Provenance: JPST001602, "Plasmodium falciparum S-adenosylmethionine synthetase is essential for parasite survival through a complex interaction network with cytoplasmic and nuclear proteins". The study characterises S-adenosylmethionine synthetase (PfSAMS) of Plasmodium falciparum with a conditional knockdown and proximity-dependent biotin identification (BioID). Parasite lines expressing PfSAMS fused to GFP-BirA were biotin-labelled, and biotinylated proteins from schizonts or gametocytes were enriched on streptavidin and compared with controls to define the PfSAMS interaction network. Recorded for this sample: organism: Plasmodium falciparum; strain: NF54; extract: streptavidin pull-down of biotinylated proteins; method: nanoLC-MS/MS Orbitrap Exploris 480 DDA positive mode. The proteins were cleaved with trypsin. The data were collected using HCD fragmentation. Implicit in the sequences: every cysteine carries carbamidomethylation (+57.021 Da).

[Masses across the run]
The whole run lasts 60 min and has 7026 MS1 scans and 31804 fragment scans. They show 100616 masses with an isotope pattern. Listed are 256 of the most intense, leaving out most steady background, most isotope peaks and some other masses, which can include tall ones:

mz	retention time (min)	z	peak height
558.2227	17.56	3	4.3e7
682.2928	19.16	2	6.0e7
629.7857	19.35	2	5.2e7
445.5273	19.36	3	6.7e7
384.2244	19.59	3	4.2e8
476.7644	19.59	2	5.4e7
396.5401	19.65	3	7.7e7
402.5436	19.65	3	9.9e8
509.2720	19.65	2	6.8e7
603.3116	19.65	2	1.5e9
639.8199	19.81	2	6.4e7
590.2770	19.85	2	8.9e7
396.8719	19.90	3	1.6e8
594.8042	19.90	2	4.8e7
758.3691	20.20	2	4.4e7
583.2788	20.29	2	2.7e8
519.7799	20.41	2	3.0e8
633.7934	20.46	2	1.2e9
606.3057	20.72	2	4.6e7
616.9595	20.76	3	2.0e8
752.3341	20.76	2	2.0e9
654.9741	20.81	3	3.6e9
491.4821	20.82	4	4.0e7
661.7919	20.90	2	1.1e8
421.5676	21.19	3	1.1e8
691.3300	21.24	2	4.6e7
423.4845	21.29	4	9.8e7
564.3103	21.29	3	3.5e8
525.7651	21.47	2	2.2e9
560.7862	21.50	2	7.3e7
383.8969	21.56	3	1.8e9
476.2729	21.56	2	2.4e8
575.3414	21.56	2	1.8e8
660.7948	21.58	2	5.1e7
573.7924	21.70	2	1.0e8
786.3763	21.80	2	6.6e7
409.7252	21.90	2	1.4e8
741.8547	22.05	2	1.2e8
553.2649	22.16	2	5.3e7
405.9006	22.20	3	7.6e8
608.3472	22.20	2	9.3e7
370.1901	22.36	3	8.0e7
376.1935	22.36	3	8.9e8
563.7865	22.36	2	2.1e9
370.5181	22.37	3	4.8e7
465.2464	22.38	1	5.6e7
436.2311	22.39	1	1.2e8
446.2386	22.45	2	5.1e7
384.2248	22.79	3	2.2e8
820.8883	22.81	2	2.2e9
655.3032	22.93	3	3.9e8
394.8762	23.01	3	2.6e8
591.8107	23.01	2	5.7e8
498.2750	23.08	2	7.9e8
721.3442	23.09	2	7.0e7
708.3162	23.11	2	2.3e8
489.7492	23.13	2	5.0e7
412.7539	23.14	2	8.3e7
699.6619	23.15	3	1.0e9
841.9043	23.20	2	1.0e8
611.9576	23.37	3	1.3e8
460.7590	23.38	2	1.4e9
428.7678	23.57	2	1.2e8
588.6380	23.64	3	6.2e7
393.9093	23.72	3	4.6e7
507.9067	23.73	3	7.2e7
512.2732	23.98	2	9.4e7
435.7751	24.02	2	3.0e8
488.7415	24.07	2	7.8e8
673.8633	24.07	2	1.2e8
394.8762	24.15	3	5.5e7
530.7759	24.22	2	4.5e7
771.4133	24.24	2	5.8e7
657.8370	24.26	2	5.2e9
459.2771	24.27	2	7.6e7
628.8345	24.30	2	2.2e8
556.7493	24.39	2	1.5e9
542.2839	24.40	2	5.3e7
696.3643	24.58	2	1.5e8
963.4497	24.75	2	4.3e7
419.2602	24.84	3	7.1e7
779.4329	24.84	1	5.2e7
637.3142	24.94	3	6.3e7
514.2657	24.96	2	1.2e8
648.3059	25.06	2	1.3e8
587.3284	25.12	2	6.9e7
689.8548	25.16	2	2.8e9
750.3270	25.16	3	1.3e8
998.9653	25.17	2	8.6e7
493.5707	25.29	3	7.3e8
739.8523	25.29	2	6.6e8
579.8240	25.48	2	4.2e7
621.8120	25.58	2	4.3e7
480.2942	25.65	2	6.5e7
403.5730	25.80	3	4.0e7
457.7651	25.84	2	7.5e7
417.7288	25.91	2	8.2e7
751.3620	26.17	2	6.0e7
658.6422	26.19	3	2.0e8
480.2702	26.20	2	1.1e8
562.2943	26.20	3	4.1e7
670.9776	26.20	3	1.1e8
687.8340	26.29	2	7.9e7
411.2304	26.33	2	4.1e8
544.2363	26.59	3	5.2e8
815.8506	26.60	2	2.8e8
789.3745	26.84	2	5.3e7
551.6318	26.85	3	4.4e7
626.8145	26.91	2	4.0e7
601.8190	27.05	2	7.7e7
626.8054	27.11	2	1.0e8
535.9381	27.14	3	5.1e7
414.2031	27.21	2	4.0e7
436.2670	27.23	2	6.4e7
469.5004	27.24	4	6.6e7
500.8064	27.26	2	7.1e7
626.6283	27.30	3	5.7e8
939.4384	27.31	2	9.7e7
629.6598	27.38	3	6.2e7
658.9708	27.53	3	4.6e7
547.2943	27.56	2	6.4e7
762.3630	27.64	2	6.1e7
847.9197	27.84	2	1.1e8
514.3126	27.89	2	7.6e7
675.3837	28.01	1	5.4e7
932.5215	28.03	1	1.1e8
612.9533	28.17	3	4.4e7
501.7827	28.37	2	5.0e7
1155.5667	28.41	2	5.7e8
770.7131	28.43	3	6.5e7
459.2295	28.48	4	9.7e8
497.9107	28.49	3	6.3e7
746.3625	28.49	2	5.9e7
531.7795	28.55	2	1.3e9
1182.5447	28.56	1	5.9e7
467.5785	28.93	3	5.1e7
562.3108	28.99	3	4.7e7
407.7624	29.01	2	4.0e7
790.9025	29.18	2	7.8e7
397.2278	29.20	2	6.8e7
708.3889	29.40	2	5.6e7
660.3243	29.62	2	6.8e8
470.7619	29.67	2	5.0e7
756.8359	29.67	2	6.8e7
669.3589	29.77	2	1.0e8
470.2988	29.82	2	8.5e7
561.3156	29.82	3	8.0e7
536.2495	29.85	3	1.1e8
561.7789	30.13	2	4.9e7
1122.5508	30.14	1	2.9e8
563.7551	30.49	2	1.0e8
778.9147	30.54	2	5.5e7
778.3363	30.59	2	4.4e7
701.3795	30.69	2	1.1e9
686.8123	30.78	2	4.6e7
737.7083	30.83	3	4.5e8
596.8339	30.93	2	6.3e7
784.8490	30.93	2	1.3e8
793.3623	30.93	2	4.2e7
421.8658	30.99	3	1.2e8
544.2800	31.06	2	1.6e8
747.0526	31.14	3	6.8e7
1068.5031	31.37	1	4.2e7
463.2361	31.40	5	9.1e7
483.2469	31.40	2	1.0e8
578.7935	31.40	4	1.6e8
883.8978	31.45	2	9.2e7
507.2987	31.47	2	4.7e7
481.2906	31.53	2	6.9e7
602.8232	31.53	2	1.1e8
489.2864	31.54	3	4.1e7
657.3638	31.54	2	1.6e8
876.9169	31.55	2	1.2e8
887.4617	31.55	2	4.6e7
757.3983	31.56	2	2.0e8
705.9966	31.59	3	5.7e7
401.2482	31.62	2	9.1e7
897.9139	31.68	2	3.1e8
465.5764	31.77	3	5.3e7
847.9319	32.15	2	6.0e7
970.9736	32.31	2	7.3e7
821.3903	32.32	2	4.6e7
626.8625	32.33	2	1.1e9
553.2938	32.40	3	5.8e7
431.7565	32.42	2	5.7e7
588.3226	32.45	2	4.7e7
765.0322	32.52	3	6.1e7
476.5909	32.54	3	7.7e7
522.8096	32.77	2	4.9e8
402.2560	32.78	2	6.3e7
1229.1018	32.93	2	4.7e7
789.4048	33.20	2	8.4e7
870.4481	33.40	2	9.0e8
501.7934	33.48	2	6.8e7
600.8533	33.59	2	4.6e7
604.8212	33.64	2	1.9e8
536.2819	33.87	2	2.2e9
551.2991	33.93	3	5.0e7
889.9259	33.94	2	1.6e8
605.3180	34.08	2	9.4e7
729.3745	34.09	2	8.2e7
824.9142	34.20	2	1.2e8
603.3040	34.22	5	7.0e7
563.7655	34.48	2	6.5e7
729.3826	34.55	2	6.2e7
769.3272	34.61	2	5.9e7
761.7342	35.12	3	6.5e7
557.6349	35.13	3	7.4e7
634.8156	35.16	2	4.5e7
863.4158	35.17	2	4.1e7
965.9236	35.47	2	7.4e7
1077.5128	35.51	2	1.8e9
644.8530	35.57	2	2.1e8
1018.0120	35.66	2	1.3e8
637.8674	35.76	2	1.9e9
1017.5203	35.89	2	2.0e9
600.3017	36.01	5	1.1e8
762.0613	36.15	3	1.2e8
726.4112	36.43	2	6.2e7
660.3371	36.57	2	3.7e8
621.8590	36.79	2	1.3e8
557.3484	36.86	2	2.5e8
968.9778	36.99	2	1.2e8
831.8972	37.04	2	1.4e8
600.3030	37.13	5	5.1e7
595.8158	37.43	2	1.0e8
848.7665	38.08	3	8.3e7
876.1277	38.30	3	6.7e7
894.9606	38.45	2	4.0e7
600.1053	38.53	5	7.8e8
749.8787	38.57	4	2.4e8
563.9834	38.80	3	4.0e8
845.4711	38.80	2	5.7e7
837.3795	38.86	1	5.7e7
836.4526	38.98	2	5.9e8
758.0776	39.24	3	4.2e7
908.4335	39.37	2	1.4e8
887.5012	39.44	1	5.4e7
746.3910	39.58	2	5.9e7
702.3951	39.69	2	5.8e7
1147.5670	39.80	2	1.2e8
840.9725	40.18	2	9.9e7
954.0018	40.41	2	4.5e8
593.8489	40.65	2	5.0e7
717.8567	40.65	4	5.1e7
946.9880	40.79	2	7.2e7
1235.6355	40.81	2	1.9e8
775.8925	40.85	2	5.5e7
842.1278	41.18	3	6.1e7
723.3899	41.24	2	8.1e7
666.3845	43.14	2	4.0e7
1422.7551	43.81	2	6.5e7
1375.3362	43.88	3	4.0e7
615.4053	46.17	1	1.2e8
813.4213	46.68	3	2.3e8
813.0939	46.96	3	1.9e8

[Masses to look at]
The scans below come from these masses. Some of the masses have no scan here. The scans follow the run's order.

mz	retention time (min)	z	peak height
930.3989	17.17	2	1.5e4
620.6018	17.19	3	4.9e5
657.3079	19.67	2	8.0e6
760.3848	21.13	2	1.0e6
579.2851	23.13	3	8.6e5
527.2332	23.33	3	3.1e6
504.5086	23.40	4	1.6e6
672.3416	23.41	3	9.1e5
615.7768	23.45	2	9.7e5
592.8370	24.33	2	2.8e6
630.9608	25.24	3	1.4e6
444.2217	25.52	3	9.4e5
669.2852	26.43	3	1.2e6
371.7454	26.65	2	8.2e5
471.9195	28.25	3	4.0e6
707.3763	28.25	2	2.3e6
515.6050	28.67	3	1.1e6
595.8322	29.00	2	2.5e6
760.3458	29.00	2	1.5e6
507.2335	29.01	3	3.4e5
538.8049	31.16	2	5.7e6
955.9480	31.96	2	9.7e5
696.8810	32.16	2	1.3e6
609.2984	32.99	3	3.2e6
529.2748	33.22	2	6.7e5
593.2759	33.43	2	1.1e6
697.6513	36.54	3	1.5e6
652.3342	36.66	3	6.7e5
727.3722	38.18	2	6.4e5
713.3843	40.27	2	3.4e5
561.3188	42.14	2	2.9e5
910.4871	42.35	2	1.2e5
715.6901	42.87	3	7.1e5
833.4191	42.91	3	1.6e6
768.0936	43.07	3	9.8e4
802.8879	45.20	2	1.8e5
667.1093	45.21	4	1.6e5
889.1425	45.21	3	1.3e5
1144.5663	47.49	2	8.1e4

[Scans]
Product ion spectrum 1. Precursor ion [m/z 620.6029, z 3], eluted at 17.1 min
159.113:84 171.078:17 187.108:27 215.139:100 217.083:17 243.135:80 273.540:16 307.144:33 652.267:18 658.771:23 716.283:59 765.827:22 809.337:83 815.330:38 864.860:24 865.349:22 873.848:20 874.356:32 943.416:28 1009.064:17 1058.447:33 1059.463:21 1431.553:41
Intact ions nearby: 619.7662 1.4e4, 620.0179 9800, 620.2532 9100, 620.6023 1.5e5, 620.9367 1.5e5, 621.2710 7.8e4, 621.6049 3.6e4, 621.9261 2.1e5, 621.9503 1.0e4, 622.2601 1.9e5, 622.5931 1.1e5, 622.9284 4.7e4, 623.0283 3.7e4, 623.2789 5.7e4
Candidate: IESVDEEDKYSEECK, near certain
Assigned peaks: internal SV-CO at 159.113 | internal SV at 187.108 | a2 at 215.139 | internal ES at 217.083 | b2 at 243.135 | y2 at 307.144 | y5 at 652.267 | y10²⁺ at 658.771 | y11²⁺ at 716.283 | y12²⁺ at 765.827 | y13²⁺ at 809.337 | y6 at 815.330 | y14-H2O²⁺ at 864.860 | y14-NH3²⁺ at 865.349 | y14²⁺ at 873.848 | y14²⁺ M+1 at 874.356 | y7 at 943.416 | y8 at 1058.447 | y11 at 1431.553

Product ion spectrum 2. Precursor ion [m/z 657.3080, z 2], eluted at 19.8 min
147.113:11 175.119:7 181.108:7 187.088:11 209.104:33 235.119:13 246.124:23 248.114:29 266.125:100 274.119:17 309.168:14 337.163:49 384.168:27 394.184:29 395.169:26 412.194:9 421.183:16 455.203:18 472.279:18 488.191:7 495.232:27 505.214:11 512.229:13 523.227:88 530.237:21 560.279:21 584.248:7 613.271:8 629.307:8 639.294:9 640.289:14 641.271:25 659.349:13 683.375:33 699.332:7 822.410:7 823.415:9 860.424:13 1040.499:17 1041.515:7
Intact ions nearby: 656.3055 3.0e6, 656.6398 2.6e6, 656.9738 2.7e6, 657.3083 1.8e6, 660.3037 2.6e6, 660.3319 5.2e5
Candidate: SWDNQPNPEVK, very likely
Assigned peaks: y1 at 147.113 | a2 at 246.124 | b2 at 274.119 | y4 at 472.279 | y6 at 683.375 | y9 at 1040.499

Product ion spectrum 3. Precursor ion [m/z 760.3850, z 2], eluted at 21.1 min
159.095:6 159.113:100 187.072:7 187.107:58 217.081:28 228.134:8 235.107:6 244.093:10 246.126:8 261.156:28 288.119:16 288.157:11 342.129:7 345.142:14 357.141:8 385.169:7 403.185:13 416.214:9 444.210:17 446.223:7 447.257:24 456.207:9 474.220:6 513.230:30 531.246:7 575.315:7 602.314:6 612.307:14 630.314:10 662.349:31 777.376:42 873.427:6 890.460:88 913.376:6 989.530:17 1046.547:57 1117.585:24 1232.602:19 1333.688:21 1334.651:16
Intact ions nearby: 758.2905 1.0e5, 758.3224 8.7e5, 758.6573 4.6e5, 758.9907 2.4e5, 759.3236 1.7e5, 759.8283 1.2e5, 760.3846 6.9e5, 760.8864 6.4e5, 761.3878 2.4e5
Candidate: SVTDAGVIDSQSVNK, near certain
Assigned peaks: a2 at 159.113 | internal DA at 187.072 | b2 at 187.107 | internal TD at 217.081 | internal AGV at 228.134 | internal DAG at 244.093 | y2 at 261.156 | internal TDA at 288.119 | b3 at 288.157 | internal TDAG at 345.142 | b4-H2O at 385.169 | b4 at 403.185 | internal IDSQ at 444.210 | a5 at 446.223 | y4 at 447.257 | b5-H2O at 456.207 | b5 at 474.220 | b6-H2O at 513.230 | b6 at 531.246 | y5 at 575.315 | a7 at 602.314 | b7-H2O at 612.307 | b7 at 630.314 | y6 at 662.349 | y7 at 777.376 | y8-NH3 at 873.427 | y8 at 890.460 | y9 at 989.530 | y10 at 1046.547 | y11 at 1117.585 | y12 at 1232.602

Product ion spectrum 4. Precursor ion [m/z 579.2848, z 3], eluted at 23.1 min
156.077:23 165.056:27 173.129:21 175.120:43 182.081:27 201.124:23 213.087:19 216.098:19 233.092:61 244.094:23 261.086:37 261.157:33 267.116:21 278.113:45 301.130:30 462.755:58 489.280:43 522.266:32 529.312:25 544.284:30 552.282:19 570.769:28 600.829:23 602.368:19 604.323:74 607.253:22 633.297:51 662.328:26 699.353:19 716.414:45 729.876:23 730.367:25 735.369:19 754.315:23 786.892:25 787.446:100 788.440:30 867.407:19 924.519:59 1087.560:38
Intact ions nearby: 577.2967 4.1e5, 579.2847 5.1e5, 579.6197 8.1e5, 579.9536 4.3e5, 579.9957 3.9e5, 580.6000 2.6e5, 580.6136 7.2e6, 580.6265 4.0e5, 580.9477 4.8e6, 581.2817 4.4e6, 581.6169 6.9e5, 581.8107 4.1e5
Candidate: YNEEIYHANISVQR, near certain
Assigned peaks: internal IS-CO at 173.129 | y1 at 175.120 | internal IS at 201.124 | internal NE-CO at 216.098 | internal NE at 244.094 | b2-NH3 at 261.086 | b2 at 278.113 | internal YH at 301.130 | y8²⁺ at 462.755 | y4 at 489.280 | y9²⁺ at 544.284 | y10²⁺ at 600.829 | y5 at 602.368 | y6 at 716.414 | y12²⁺ at 729.876 | y13²⁺ at 786.892 | y7 at 787.446 | y8 at 924.519 | y9 at 1087.560

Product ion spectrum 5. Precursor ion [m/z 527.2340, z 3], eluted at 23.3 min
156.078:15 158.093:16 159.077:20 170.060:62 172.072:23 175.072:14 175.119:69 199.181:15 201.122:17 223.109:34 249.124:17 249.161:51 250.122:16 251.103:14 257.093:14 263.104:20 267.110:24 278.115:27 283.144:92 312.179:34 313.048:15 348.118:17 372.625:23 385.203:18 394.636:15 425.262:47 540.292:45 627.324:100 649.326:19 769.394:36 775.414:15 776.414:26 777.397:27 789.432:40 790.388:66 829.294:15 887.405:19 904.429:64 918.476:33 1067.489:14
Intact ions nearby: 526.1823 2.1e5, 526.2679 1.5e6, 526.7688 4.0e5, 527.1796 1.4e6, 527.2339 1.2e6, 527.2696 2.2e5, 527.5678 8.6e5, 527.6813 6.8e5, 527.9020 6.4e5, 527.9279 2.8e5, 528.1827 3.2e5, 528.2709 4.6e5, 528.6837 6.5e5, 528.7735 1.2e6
Candidate: YFDSYNYSDIHR, near certain
Assigned peaks: y1-NH3 at 158.093 | y1 at 175.119 | internal SY-CO at 223.109 | internal SY at 251.103 | internal FD at 263.104 | internal YN at 278.115 | a2 at 283.144 | y2 at 312.179 | y3 at 425.262 | y4 at 540.292 | y5 at 627.324 | y6 at 790.388 | y7-NH3 at 887.405 | y7 at 904.429 | y8 at 1067.489

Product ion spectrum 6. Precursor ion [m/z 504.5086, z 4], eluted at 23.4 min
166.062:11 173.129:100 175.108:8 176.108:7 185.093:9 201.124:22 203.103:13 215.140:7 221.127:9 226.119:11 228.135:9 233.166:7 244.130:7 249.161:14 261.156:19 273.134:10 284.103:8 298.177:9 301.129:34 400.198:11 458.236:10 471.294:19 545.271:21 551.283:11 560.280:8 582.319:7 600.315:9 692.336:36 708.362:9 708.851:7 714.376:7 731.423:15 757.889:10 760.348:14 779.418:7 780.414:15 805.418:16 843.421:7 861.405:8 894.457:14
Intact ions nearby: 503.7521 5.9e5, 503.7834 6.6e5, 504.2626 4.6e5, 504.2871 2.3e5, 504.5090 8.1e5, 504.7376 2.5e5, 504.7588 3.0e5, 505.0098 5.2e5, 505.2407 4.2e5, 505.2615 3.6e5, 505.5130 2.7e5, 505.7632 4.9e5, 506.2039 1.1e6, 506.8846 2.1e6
Candidate: SLYHVSLEDKEDQPLNK, near certain
Assigned peaks: a2 at 173.129 | b2 at 201.124 | y2-NH3 at 244.130 | y2 at 261.156 | internal YHV at 400.198 | y4 at 471.294 | y14³⁺ at 551.283 | b5 at 600.315 | y12²⁺ at 708.362 | y6 at 714.376 | y13²⁺ at 757.889 | y7 at 843.421

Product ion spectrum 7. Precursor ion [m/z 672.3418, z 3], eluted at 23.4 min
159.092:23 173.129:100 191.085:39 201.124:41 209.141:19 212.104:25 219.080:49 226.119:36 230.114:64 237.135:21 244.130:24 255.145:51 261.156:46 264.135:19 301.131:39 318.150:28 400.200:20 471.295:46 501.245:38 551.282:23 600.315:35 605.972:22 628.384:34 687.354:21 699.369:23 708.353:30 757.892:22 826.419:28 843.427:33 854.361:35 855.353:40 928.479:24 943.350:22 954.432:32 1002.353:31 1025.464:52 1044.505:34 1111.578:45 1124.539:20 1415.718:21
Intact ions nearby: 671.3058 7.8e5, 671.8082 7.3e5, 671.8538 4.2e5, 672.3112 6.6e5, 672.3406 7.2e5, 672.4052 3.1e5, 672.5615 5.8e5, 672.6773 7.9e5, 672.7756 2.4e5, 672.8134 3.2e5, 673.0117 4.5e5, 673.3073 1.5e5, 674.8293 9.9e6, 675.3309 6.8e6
Same neutral mass as scan 6, at another charge and at about the same time. The peaks in common include scan 6's b2, b5, y2, y4, y7, y12²⁺, y13²⁺ and y14³⁺.
Candidate: SLYHVSLEDKEDQPLNK, near certain
Assigned peaks: a2 at 173.129 | b2 at 201.124 | y2-NH3 at 244.130 | y2 at 261.156 | internal YHV at 400.200 | y4 at 471.295 | b4 at 501.245 | y14³⁺ at 551.282 | b5 at 600.315 | b6 at 687.354 | y12²⁺ at 708.353 | y13²⁺ at 757.892 | y14²⁺ at 826.419 | y7 at 843.427 | b9 at 1044.505 | y12 at 1415.718

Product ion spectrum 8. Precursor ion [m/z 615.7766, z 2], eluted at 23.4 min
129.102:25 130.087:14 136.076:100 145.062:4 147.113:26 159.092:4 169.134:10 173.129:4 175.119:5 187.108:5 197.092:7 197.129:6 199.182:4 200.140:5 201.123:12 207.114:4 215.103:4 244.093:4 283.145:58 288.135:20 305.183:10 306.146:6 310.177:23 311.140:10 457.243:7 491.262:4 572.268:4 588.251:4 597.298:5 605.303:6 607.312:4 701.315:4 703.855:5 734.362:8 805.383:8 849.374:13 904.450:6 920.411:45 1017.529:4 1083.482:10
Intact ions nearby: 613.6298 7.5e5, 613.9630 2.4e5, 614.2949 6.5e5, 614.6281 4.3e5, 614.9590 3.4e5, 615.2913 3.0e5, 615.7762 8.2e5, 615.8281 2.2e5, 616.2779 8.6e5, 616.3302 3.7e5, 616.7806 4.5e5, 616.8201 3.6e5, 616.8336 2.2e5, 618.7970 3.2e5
Candidate: FYADENWSAK, near certain
Assigned peaks: y1-H2O at 129.102 | y1-NH3 at 130.087 | imm Y at 136.076 | y1 at 147.113 | imm W at 159.092 | y2-H2O at 200.140 | y2-NH3 at 201.123 | internal EN at 244.093 | a2 at 283.145 | y3 at 305.183 | b2 at 311.140 | y4 at 491.262 | y5 at 605.303 | y7 at 849.374 | y8 at 920.411 | y9 at 1083.482

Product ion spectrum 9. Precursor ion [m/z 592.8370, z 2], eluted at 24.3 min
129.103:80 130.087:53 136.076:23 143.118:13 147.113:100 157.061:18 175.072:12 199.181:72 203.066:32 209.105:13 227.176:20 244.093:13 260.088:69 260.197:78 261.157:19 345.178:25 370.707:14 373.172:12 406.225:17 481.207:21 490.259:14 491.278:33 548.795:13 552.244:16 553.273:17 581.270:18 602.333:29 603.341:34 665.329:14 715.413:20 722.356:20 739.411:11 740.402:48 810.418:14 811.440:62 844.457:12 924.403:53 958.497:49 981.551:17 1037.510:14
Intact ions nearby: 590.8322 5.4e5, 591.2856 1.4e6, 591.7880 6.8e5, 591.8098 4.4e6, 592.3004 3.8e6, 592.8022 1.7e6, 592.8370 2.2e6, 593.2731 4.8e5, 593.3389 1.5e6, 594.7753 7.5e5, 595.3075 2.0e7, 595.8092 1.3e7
Candidate: LLNEINNINK, near certain
Assigned peaks: y1-H2O at 129.103 | y1-NH3 at 130.087 | y1 at 147.113 | a2 at 199.181 | b2 at 227.176 | y2 at 261.157 | y5 at 602.333 | y6 at 715.413 | b7 at 811.440 | y7 at 844.457 | y8 at 958.497

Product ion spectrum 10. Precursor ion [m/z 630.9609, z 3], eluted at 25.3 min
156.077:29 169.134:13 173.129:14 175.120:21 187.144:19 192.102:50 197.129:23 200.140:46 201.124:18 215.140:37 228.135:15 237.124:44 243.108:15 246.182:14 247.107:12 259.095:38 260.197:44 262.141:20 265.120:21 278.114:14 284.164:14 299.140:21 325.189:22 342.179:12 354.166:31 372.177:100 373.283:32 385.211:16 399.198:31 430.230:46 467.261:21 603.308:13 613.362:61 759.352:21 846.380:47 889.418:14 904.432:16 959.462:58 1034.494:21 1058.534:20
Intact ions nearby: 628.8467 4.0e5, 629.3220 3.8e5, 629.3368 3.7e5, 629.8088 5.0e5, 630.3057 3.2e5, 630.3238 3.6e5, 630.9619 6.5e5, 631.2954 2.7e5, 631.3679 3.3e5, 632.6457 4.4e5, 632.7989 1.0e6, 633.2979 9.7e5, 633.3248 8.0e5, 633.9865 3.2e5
Candidate: YTYYNQVLSTCVHDK, near certain
Assigned peaks: a2 at 237.124 | b2-H2O at 247.107 | y2 at 262.141 | b2 at 265.120 | internal NQV at 342.179 | y3 at 399.198 | y6 at 759.352 | y7 at 846.380 | y8 at 959.462 | y9 at 1058.534

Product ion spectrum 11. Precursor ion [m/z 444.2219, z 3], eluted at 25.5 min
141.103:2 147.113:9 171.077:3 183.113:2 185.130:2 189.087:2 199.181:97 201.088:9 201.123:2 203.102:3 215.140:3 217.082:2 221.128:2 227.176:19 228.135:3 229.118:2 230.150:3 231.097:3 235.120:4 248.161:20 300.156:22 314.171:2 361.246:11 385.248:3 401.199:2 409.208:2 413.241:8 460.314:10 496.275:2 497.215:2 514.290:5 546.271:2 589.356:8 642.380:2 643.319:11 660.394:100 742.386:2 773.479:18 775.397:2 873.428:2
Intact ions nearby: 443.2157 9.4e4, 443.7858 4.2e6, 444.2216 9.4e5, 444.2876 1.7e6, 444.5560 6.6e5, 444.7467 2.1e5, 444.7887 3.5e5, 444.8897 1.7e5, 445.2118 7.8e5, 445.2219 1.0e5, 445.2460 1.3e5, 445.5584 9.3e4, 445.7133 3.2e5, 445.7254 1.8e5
Candidate: INTEMVPHFDK, very likely
Assigned peaks: y1 at 147.113 | b2 at 228.135 | y3 at 409.208 | y4 at 546.271 | y5 at 643.319 | y6 at 742.386 | y7 at 873.428

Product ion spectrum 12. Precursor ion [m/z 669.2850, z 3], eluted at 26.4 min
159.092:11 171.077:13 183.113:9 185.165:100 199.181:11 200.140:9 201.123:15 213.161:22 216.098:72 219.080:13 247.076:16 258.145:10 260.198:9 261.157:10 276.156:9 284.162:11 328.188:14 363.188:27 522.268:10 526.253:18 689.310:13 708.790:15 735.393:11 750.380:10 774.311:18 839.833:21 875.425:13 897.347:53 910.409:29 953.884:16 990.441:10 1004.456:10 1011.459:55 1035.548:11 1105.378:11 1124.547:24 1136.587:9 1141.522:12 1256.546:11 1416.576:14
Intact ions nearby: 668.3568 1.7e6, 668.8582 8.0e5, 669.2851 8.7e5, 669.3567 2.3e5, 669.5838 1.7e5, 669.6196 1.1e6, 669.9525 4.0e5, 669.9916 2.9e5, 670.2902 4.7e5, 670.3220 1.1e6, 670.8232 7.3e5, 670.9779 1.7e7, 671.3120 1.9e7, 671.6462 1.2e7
Candidate: VLDMMCDHESVYYSEK, near certain
Assigned peaks: a2 at 185.165 | b2 at 213.161 | internal DM-CO at 219.080 | internal DM at 247.076 | y2-H2O at 258.145 | y2 at 276.156 | b3 at 328.188 | y3 at 363.188 | y4 at 526.253 | y5 at 689.310 | y11²⁺ at 708.790 | y12²⁺ at 774.311 | y13²⁺ at 839.833 | y7 at 875.425 | y14²⁺ at 897.347 | y15²⁺ at 953.884 | y8 at 1004.456 | y9 at 1141.522 | y10 at 1256.546 | y11 at 1416.576

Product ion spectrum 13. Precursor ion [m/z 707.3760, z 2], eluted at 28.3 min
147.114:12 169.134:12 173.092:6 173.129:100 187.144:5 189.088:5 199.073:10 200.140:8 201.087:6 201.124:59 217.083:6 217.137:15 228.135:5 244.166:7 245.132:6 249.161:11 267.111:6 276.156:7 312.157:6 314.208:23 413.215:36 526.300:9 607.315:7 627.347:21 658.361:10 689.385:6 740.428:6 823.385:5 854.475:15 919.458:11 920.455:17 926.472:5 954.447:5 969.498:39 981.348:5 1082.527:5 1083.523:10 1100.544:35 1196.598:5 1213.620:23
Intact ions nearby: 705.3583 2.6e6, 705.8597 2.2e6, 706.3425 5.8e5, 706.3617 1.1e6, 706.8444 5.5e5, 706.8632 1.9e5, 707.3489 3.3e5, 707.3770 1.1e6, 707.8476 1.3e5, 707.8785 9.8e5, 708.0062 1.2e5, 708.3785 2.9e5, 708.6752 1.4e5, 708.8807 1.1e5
Candidate: SILMDNITIHEK, near certain
Assigned peaks: y1 at 147.114 | a2 at 173.129 | internal NI-CO at 200.140 | b2 at 201.124 | internal LM-CO at 217.137 | internal NI at 228.135 | internal LM at 245.132 | internal HE at 267.111 | y2 at 276.156 | b3 at 314.208 | y3 at 413.215 | y4 at 526.300 | y10²⁺ at 607.315 | y5 at 627.347 | y6 at 740.428 | y7 at 854.475 | y8 at 969.498 | y9-H2O at 1082.527 | y9-NH3 at 1083.523 | y9 at 1100.544 | y10-NH3 at 1196.598 | y10 at 1213.620

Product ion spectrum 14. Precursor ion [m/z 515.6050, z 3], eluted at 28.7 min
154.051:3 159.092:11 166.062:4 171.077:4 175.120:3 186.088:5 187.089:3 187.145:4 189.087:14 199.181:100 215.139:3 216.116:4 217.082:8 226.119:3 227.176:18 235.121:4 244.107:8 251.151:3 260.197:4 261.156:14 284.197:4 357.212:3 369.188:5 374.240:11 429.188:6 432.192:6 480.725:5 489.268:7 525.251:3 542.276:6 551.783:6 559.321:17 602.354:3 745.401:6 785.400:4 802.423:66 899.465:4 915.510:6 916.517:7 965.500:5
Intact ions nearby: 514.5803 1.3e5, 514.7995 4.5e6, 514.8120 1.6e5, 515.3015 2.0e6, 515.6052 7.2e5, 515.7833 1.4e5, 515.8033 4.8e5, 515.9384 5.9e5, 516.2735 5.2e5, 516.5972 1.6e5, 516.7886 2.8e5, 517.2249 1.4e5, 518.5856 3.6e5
Candidate: SELLHSEFIN[Deamidated]NIK, very likely
Assigned peaks: a2 at 189.087 | b2 at 217.082 | y2 at 260.197 | y3-NH3 at 357.212 | y3 at 374.240 | y4 at 489.268 | y9²⁺ at 551.783 | y5 at 602.354 | y8 at 965.500

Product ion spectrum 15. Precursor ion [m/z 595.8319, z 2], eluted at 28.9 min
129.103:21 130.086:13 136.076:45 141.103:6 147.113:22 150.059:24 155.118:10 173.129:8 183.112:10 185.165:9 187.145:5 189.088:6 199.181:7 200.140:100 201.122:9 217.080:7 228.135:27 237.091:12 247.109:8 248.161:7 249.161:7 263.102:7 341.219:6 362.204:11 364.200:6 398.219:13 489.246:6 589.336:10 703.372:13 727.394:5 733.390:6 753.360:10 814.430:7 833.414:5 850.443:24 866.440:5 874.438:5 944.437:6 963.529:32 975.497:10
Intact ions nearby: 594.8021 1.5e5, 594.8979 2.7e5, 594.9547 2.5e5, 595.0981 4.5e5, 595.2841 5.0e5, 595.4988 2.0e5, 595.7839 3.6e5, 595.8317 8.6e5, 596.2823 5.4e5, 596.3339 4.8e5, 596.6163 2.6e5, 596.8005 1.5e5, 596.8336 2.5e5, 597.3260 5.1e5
Candidate: NILFNNINTK, near certain
Assigned peaks: y1-H2O at 129.103 | y1-NH3 at 130.086 | y1 at 147.113 | a2 at 200.140 | b2 at 228.135 | y2 at 248.161 | b3 at 341.219 | y3 at 362.204 | internal LFNN at 489.246 | y5 at 589.336 | y6 at 703.372 | y7-NH3 at 833.414 | y7 at 850.443 | y8 at 963.529

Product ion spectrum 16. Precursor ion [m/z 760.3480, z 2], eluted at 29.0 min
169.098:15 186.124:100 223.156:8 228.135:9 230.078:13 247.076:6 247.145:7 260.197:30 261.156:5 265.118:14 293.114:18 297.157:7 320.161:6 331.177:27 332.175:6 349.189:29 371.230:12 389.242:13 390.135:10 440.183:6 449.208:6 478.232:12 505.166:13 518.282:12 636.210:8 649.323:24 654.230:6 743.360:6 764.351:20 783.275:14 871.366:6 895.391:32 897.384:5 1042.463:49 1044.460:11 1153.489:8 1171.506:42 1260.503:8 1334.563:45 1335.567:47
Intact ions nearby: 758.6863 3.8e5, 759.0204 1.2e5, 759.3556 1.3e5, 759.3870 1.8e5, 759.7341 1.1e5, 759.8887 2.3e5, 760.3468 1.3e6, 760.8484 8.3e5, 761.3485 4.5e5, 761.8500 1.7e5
Candidate: GKYEFMDMEEIK, near certain
Assigned peaks: b2-NH3 at 169.098 | b2 at 186.124 | internal MD at 247.076 | y2 at 260.197 | internal YE-CO at 265.118 | internal YE at 293.114 | b3-H2O at 331.177 | b3 at 349.189 | y3-H2O at 371.230 | y3 at 389.242 | internal MEE at 390.135 | internal YEF at 440.183 | b4 at 478.232 | y4 at 518.282 | y5 at 649.323 | y6 at 764.351 | b7 at 871.366 | y7 at 895.391 | y8 at 1042.463 | y9-H2O at 1153.489 | y9 at 1171.506 | b10 at 1260.503 | y10 at 1334.563 | y10 M+1 at 1335.567

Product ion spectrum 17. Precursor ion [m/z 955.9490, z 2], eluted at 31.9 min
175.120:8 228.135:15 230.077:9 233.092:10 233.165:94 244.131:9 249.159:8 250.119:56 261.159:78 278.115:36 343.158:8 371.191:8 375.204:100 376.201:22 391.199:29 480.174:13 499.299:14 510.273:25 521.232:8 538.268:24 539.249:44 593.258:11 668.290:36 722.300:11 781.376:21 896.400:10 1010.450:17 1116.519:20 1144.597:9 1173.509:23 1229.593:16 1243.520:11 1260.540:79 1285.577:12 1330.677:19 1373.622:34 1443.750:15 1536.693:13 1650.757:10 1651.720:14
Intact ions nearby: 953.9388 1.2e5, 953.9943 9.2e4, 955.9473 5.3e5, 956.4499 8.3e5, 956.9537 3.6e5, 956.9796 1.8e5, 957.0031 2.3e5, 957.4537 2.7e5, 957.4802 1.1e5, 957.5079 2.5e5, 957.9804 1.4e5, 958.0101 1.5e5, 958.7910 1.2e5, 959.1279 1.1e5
Candidate: FINYISYNDIEYDNK, near certain
Assigned peaks: internal IN at 228.135 | internal ND at 230.077 | a2 at 233.165 | y2-NH3 at 244.131 | internal NY-CO at 250.119 | b2 at 261.159 | internal NY at 278.115 | b3 at 375.204 | internal INY at 391.199 | internal SYND at 480.174 | a4 at 510.273 | b4 at 538.268 | y4 at 539.249 | y5 at 668.290 | y6 at 781.376 | y7 at 896.400 | y8 at 1010.450 | y9 at 1173.509 | y10-NH3 at 1243.520 | y10 at 1260.540 | y11 at 1373.622 | y12 at 1536.693 | b13 at 1650.757

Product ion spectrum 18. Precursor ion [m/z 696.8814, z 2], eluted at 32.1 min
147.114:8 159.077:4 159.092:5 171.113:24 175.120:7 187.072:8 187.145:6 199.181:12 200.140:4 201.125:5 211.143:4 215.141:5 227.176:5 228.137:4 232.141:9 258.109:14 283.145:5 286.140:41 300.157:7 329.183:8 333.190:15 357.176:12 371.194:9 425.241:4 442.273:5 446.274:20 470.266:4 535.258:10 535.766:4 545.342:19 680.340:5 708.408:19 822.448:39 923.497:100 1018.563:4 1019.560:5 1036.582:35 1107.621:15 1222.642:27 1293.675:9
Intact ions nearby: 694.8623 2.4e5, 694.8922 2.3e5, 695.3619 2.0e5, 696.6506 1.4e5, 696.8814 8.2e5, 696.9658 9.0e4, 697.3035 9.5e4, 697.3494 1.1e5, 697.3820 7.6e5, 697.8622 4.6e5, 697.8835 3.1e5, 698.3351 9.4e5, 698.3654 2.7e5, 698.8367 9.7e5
Candidate: EGGILTDSFGRIK, likely
Assigned peaks: y1 at 147.114 | a2 at 159.077 | internal GI at 171.113 | b2 at 187.072 | internal LT-CO at 187.145 | internal IL-CO at 199.181 | internal LT at 215.141 | internal IL at 227.176 | internal GGI at 228.137 | a4 at 329.183 | b4 at 357.176 | b5 at 470.266 | y7 at 822.448 | y8 at 923.497 | y9-H2O at 1018.563 | y9-NH3 at 1019.560 | y9 at 1036.582

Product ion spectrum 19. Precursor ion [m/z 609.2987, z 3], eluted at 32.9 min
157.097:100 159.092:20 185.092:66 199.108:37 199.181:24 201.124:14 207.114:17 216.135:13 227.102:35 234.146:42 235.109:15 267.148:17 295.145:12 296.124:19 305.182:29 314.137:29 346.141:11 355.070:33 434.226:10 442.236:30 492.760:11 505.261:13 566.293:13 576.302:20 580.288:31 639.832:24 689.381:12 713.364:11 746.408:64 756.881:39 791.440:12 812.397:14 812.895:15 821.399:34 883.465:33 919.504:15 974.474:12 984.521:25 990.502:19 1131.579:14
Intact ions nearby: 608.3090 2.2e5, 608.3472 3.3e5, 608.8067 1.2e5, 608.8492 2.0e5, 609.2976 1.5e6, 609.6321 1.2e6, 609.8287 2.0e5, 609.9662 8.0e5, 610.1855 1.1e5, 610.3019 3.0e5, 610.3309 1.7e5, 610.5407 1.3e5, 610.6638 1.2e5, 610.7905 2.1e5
Candidate: SPESFFFTHGLAAEASK, near certain
Assigned peaks: a2 at 157.097 | b2 at 185.092 | internal PE-CO at 199.108 | internal SF-CO at 207.114 | y2-H2O at 216.135 | internal PE at 227.102 | y2 at 234.146 | internal SF at 235.109 | internal FF-CO at 267.148 | internal FF at 295.145 | b3-H2O at 296.124 | y3 at 305.182 | b3 at 314.137 | y4 at 434.226 | y9²⁺ at 442.236 | y10²⁺ at 492.760 | y5 at 505.261 | y11²⁺ at 566.293 | y6 at 576.302 | y16³⁺ at 580.288 | y12²⁺ at 639.832 | y7 at 689.381 | y13²⁺ at 713.364 | y8 at 746.408 | y14²⁺ at 756.881 | y15-H2O²⁺ at 812.397 | y15-NH3²⁺ at 812.895 | y15²⁺ at 821.399 | y9 at 883.465 | y10 at 984.521 | y11 at 1131.579

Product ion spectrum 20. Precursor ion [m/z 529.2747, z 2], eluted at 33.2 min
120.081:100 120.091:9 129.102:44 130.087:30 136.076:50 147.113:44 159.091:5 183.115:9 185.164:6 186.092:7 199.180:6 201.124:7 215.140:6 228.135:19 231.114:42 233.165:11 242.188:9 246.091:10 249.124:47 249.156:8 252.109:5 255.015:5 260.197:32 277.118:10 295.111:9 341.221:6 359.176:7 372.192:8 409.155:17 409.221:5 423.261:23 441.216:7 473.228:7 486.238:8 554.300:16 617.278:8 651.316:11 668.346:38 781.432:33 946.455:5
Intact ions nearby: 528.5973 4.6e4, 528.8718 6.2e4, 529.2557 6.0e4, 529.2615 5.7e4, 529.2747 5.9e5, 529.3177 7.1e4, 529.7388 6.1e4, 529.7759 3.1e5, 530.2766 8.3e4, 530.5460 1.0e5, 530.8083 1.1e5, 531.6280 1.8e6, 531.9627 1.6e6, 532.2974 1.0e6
Candidate: EFLNMYLK, near certain
Assigned peaks: imm F at 120.081 | y1-H2O at 129.102 | y1-NH3 at 130.087 | imm Y at 136.076 | y1 at 147.113 | internal LN at 228.135 | y2-H2O at 242.188 | internal NM at 246.091 | a2 at 249.124 | y2 at 260.197 | b2 at 277.118 | internal MY at 295.111 | internal LNM at 359.176 | b3-H2O at 372.192 | internal NMY at 409.155 | y3 at 423.261 | b4-H2O at 486.238 | y4 at 554.300 | b5-H2O at 617.278 | y5-NH3 at 651.316 | y5 at 668.346 | y6 at 781.432

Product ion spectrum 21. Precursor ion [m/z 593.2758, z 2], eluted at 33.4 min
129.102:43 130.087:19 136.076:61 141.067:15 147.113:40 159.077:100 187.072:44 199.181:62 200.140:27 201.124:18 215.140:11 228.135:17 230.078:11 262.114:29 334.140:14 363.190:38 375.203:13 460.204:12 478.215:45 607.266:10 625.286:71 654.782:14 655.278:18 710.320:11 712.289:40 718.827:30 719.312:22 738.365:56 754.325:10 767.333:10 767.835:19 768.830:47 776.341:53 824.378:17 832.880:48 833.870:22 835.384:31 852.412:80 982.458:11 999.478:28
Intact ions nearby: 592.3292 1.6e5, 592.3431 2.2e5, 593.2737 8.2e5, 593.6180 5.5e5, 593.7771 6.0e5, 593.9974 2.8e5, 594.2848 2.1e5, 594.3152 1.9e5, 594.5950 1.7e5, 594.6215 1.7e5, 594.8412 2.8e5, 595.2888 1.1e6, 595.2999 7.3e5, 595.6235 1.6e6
Candidate: DAFNLFDTDK, near certain
Assigned peaks: y1-H2O at 129.102 | y1-NH3 at 130.087 | y1 at 147.113 | a2 at 159.077 | b2 at 187.072 | internal NL-CO at 200.140 | internal NL at 228.135 | b3 at 334.140 | y3 at 363.190 | internal FNL at 375.203 | y4-H2O at 460.204 | y4 at 478.215 | y5 at 625.286 | y6 at 738.365 | y7-NH3 at 835.384 | y7 at 852.412 | y8-NH3 at 982.458 | y8 at 999.478

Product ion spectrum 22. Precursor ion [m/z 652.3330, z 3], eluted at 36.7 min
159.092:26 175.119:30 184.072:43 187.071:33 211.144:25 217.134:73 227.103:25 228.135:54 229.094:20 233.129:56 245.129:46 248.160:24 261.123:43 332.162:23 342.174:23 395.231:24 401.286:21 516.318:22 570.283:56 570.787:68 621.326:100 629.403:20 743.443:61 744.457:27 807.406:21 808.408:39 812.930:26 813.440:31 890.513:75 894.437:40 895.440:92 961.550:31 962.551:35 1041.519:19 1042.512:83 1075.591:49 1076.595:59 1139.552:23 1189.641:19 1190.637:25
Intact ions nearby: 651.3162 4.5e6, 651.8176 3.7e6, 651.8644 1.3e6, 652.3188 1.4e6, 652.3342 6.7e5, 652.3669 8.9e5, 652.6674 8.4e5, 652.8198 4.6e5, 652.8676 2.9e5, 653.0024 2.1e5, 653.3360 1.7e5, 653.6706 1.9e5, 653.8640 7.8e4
Candidate: GSGEPLIDVHDLISDM[Oxidation]IK, toss-up
Assigned peaks: b3-H2O at 184.072 | y14²⁺ at 812.930
Likely interfering peptide: INNAFNLDILR (2+, m/z 651.86): y1 at 175.119 | b2 at 228.135 | y3 at 401.286 | y5 at 629.403 | y6 at 743.443 | y7 at 890.513 | y8 at 961.550 | y9 at 1075.591

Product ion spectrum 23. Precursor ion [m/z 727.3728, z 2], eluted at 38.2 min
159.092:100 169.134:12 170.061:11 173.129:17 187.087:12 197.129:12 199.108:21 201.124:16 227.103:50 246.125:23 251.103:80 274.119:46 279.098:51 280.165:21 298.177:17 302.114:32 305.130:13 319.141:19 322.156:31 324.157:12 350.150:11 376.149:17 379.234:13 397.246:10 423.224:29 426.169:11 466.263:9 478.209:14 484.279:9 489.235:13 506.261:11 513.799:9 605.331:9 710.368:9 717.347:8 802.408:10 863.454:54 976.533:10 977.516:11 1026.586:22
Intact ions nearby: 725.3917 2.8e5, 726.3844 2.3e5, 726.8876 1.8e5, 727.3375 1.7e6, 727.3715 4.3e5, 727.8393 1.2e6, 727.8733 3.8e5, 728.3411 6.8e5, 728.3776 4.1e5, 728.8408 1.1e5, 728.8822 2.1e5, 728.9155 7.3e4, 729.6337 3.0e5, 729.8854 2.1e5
Candidate: WYQIPYDILDK, toss-up
Assigned peaks: imm W at 159.092 | a2 at 322.156 | b2 at 350.150 | internal PYD at 376.149 | y7-H2O²⁺ at 423.224 | b3 at 478.209 | internal IPYD at 489.235 | internal PYDILD at 717.347 | y7 at 863.454 | y8 at 976.533

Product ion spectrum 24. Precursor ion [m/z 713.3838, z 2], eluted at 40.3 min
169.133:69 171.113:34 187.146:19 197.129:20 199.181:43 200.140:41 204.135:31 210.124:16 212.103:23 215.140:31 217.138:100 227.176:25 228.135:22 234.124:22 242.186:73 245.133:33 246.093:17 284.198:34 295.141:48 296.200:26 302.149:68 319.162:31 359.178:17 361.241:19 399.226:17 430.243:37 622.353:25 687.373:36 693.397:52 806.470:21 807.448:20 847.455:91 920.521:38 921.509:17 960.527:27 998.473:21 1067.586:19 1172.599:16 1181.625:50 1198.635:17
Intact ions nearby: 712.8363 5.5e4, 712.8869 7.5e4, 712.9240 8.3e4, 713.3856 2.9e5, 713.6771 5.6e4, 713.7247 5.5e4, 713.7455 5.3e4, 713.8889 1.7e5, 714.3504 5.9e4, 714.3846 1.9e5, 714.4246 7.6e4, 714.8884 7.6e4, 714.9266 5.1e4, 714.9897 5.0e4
Candidate: IMNFNLANFTIK, near certain
Assigned peaks: a2 at 217.138 | y2-H2O at 242.186 | b2 at 245.133 | b3 at 359.178 | y3 at 361.241 | y5 at 622.353 | y6 at 693.397 | y7 at 806.470 | y8 at 920.521 | y9 at 1067.586 | y10 at 1181.625

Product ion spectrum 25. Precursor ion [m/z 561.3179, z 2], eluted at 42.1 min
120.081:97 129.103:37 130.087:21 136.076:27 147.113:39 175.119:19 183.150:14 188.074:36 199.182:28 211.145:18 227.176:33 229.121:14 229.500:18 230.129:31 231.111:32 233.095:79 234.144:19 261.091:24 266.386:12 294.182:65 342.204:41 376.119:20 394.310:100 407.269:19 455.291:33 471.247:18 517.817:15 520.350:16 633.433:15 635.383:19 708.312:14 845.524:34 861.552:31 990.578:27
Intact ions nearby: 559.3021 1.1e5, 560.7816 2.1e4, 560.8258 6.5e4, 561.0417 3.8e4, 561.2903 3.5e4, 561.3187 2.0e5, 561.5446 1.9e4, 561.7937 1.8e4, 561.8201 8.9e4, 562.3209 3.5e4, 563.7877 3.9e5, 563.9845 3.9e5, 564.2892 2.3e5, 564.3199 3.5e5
Candidate: MEDLLIIFK, near certain
Assigned peaks: imm F at 120.081 | y1-H2O at 129.103 | y1-NH3 at 130.087 | y1 at 147.113 | internal LL-CO at 199.182 | internal LL at 227.176 | internal DL at 229.121 | a2 at 233.095 | b2 at 261.091 | y2 at 294.182 | internal DLL at 342.204 | b3 at 376.119 | y3 at 407.269 | internal DLLI at 455.291 | internal EDLL at 471.247 | y4 at 520.350 | y5 at 633.433 | y7 at 861.552 | y8 at 990.578

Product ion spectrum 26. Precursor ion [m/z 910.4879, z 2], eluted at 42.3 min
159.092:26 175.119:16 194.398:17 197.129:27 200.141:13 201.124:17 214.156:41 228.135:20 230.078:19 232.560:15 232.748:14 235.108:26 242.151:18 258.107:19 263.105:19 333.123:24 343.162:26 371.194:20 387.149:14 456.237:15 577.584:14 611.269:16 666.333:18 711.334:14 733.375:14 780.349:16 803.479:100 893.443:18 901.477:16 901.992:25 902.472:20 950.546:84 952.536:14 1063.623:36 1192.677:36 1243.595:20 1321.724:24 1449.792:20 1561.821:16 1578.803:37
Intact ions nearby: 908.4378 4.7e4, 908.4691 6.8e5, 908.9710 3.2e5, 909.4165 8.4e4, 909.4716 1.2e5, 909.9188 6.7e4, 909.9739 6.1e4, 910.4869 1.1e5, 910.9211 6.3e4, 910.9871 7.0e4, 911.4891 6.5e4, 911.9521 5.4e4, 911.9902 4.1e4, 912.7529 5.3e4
Candidate: QIEQEEIFPVSVFVR, near certain
Assigned peaks: y1 at 175.119 | internal PV at 197.129 | a2 at 214.156 | b2 at 242.151 | internal EQ at 258.107 | b3 at 371.194 | internal EQE at 387.149 | b5-NH3 at 611.269 | y7 at 803.479 | precursor-H2O²⁺ at 901.477 | y8 at 950.546 | y9 at 1063.623 | y10 at 1192.677 | y11 at 1321.724 | y12 at 1449.792 | y13 at 1578.803

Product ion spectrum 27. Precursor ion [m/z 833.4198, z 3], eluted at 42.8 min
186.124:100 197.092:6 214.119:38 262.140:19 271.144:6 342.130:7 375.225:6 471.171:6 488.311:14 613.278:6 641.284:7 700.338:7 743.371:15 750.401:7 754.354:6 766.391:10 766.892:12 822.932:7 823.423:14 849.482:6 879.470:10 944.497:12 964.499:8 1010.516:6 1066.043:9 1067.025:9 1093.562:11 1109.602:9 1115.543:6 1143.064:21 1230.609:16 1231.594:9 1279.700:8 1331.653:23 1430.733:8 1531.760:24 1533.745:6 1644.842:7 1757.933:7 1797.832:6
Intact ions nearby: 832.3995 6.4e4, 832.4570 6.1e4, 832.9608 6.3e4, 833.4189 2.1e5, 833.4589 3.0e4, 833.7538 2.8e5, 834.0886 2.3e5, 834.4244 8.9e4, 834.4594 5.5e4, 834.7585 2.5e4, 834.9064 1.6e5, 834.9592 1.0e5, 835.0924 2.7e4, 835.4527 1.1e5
Candidate: NVGPDEELITVTHEDVFDLLDK, near certain
Assigned peaks: a2 at 186.124 | b2-NH3 at 197.092 | b2 at 214.119 | y2 at 262.140 | b3 at 271.144 | internal PDE at 342.130 | y3 at 375.225 | internal PDEE at 471.171 | y4 at 488.311 | y19³⁺ at 743.371 | y6 at 750.401 | y13²⁺ at 766.391 | y13²⁺ M+1 at 766.892 | y14²⁺ at 822.932 | y7 at 849.482 | y15²⁺ at 879.470 | y8 at 964.499 | y18²⁺ at 1066.043 | y9 at 1093.562 | y20²⁺ at 1143.064 | y10 at 1230.609 | y11 at 1331.653 | y12 at 1430.733 | y13 at 1531.760 | y14 at 1644.842 | y15 at 1757.933

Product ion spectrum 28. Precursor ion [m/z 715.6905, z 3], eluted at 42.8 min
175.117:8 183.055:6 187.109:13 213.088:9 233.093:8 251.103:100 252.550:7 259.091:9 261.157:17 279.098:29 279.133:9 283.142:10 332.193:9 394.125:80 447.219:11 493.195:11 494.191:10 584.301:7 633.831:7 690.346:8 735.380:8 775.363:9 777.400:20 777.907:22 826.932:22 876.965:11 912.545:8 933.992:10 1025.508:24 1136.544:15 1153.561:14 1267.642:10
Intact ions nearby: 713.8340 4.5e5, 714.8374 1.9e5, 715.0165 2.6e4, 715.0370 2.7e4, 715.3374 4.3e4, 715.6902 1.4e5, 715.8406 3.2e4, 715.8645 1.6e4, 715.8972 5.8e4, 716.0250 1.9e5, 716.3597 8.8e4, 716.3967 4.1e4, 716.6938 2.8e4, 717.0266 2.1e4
Candidate: DYDVVSSIIQHLDNVDANK, near certain
Assigned peaks: internal VS at 187.109 | a2 at 251.103 | y2 at 261.157 | b2 at 279.098 | y3 at 332.193 | b3 at 394.125 | y4 at 447.219 | b4 at 493.195 | y11²⁺ at 633.831 | y7 at 775.363 | y14²⁺ at 777.400 | y14²⁺ M+1 at 777.907 | y15²⁺ at 826.932 | y17²⁺ at 933.992 | y9 at 1025.508 | y10-NH3 at 1136.544 | y10 at 1153.561

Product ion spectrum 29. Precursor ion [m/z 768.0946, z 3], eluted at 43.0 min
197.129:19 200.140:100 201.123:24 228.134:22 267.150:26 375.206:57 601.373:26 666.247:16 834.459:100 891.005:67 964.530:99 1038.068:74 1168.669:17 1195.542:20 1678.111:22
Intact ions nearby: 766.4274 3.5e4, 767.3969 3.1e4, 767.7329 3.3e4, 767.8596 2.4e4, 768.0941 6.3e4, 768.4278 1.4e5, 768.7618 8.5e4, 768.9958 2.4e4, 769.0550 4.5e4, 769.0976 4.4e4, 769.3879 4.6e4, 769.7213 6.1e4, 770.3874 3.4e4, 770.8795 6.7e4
Candidate: NLFFIGATNRPELLDEALLR, very likely
Assigned peaks: a2 at 200.140 | b2 at 228.134 | b3 at 375.206 | y5 at 601.373 | y15²⁺ at 834.459 | y16²⁺ at 891.005 | y17²⁺ at 964.530 | y18²⁺ at 1038.068 | y10 at 1168.669

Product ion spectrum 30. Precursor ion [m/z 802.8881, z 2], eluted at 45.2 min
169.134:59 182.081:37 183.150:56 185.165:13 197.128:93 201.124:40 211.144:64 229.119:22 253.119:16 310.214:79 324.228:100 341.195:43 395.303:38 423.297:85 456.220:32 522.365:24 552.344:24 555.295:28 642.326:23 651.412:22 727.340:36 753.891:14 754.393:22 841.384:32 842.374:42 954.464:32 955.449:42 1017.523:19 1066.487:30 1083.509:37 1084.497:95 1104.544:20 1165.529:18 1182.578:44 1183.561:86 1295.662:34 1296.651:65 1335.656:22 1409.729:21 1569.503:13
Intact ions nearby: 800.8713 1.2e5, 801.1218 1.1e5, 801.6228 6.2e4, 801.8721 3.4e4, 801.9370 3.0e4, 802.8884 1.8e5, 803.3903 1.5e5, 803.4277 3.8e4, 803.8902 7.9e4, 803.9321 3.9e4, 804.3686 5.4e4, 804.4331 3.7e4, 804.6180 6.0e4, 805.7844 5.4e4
Candidate: DIIYHLFDSFTAY, very likely
Assigned peaks: y1 at 182.081 | a2 at 201.124 | b2 at 229.119 | y2 at 253.119 | b5 at 642.326 | b9 at 1104.544

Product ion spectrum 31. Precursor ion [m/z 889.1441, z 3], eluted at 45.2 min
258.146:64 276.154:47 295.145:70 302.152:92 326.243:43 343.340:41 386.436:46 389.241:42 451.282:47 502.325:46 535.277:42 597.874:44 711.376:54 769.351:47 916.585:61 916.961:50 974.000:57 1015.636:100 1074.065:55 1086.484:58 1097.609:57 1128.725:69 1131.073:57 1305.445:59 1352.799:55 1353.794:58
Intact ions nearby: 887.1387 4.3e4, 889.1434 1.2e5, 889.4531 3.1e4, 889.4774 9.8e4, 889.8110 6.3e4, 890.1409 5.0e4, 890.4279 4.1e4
Candidate: NDNKNEELENISHLVTIVTILEK, very likely
Assigned peaks: y2-H2O at 258.146 | y2 at 276.154 | y3 at 389.241 | y4 at 502.325 | b13²⁺ at 769.351 | y8 at 916.585 | y9 at 1015.636 | b9 at 1086.484 | y19²⁺ at 1097.609 | y10 at 1128.725 | y12 at 1352.799 | y12 M+1 at 1353.794

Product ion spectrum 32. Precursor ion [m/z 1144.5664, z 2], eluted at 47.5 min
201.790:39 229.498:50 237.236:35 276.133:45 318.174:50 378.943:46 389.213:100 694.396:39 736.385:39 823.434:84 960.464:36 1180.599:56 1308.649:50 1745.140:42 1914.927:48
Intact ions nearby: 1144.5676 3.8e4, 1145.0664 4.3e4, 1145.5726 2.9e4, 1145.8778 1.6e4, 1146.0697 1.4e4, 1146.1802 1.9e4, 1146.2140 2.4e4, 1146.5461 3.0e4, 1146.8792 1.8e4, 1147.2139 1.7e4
Candidate: AFGVSEEFIENEISSFIANGK, very likely
Assigned peaks: b3 at 276.133 | y3 at 318.174 | y4 at 389.213 | y7 at 736.385 | y8 at 823.434 | y12 at 1308.649

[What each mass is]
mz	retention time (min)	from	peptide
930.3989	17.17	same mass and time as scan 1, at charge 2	IESVDEEDKYSEECK
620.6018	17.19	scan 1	IESVDEEDKYSEECK
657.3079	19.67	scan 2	SWDNQPNPEVK
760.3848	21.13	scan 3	SVTDAGVIDSQSVNK
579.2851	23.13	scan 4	YNEEIYHANISVQR
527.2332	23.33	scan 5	YFDSYNYSDIHR
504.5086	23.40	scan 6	SLYHVSLEDKEDQPLNK
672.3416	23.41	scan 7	SLYHVSLEDKEDQPLNK
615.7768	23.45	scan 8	FYADENWSAK
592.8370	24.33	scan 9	LLNEINNINK
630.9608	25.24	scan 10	YTYYNQVLSTCVHDK
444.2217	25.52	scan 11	INTEMVPHFDK
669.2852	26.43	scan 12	VLDMMCDHESVYYSEK
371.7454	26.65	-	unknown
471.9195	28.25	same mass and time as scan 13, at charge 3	SILMDNITIHEK
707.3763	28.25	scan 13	SILMDNITIHEK
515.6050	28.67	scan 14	SELLHSEFIN[Deamidated]NIK
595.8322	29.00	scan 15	NILFNNINTK
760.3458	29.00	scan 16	GKYEFMDMEEIK
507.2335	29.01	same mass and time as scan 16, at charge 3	GKYEFMDMEEIK
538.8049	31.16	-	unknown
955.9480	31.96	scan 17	FINYISYNDIEYDNK
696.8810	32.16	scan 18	EGGILTDSFGRIK (uncertain)
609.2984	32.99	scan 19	SPESFFFTHGLAAEASK
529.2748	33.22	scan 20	EFLNMYLK
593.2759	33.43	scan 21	DAFNLFDTDK
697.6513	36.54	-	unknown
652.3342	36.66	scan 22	GSGEPLIDVHDLISDM[Oxidation]IK (uncertain)
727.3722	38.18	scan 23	WYQIPYDILDK (uncertain)
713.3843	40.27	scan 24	IMNFNLANFTIK
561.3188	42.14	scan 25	MEDLLIIFK
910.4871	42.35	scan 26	QIEQEEIFPVSVFVR
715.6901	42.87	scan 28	DYDVVSSIIQHLDNVDANK
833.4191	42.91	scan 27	NVGPDEELITVTHEDVFDLLDK
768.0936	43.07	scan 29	NLFFIGATNRPELLDEALLR
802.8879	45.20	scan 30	DIIYHLFDSFTAY
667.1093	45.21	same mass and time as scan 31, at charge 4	NDNKNEELENISHLVTIVTILEK
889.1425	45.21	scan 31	NDNKNEELENISHLVTIVTILEK
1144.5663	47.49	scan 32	AFGVSEEFIENEISSFIANGK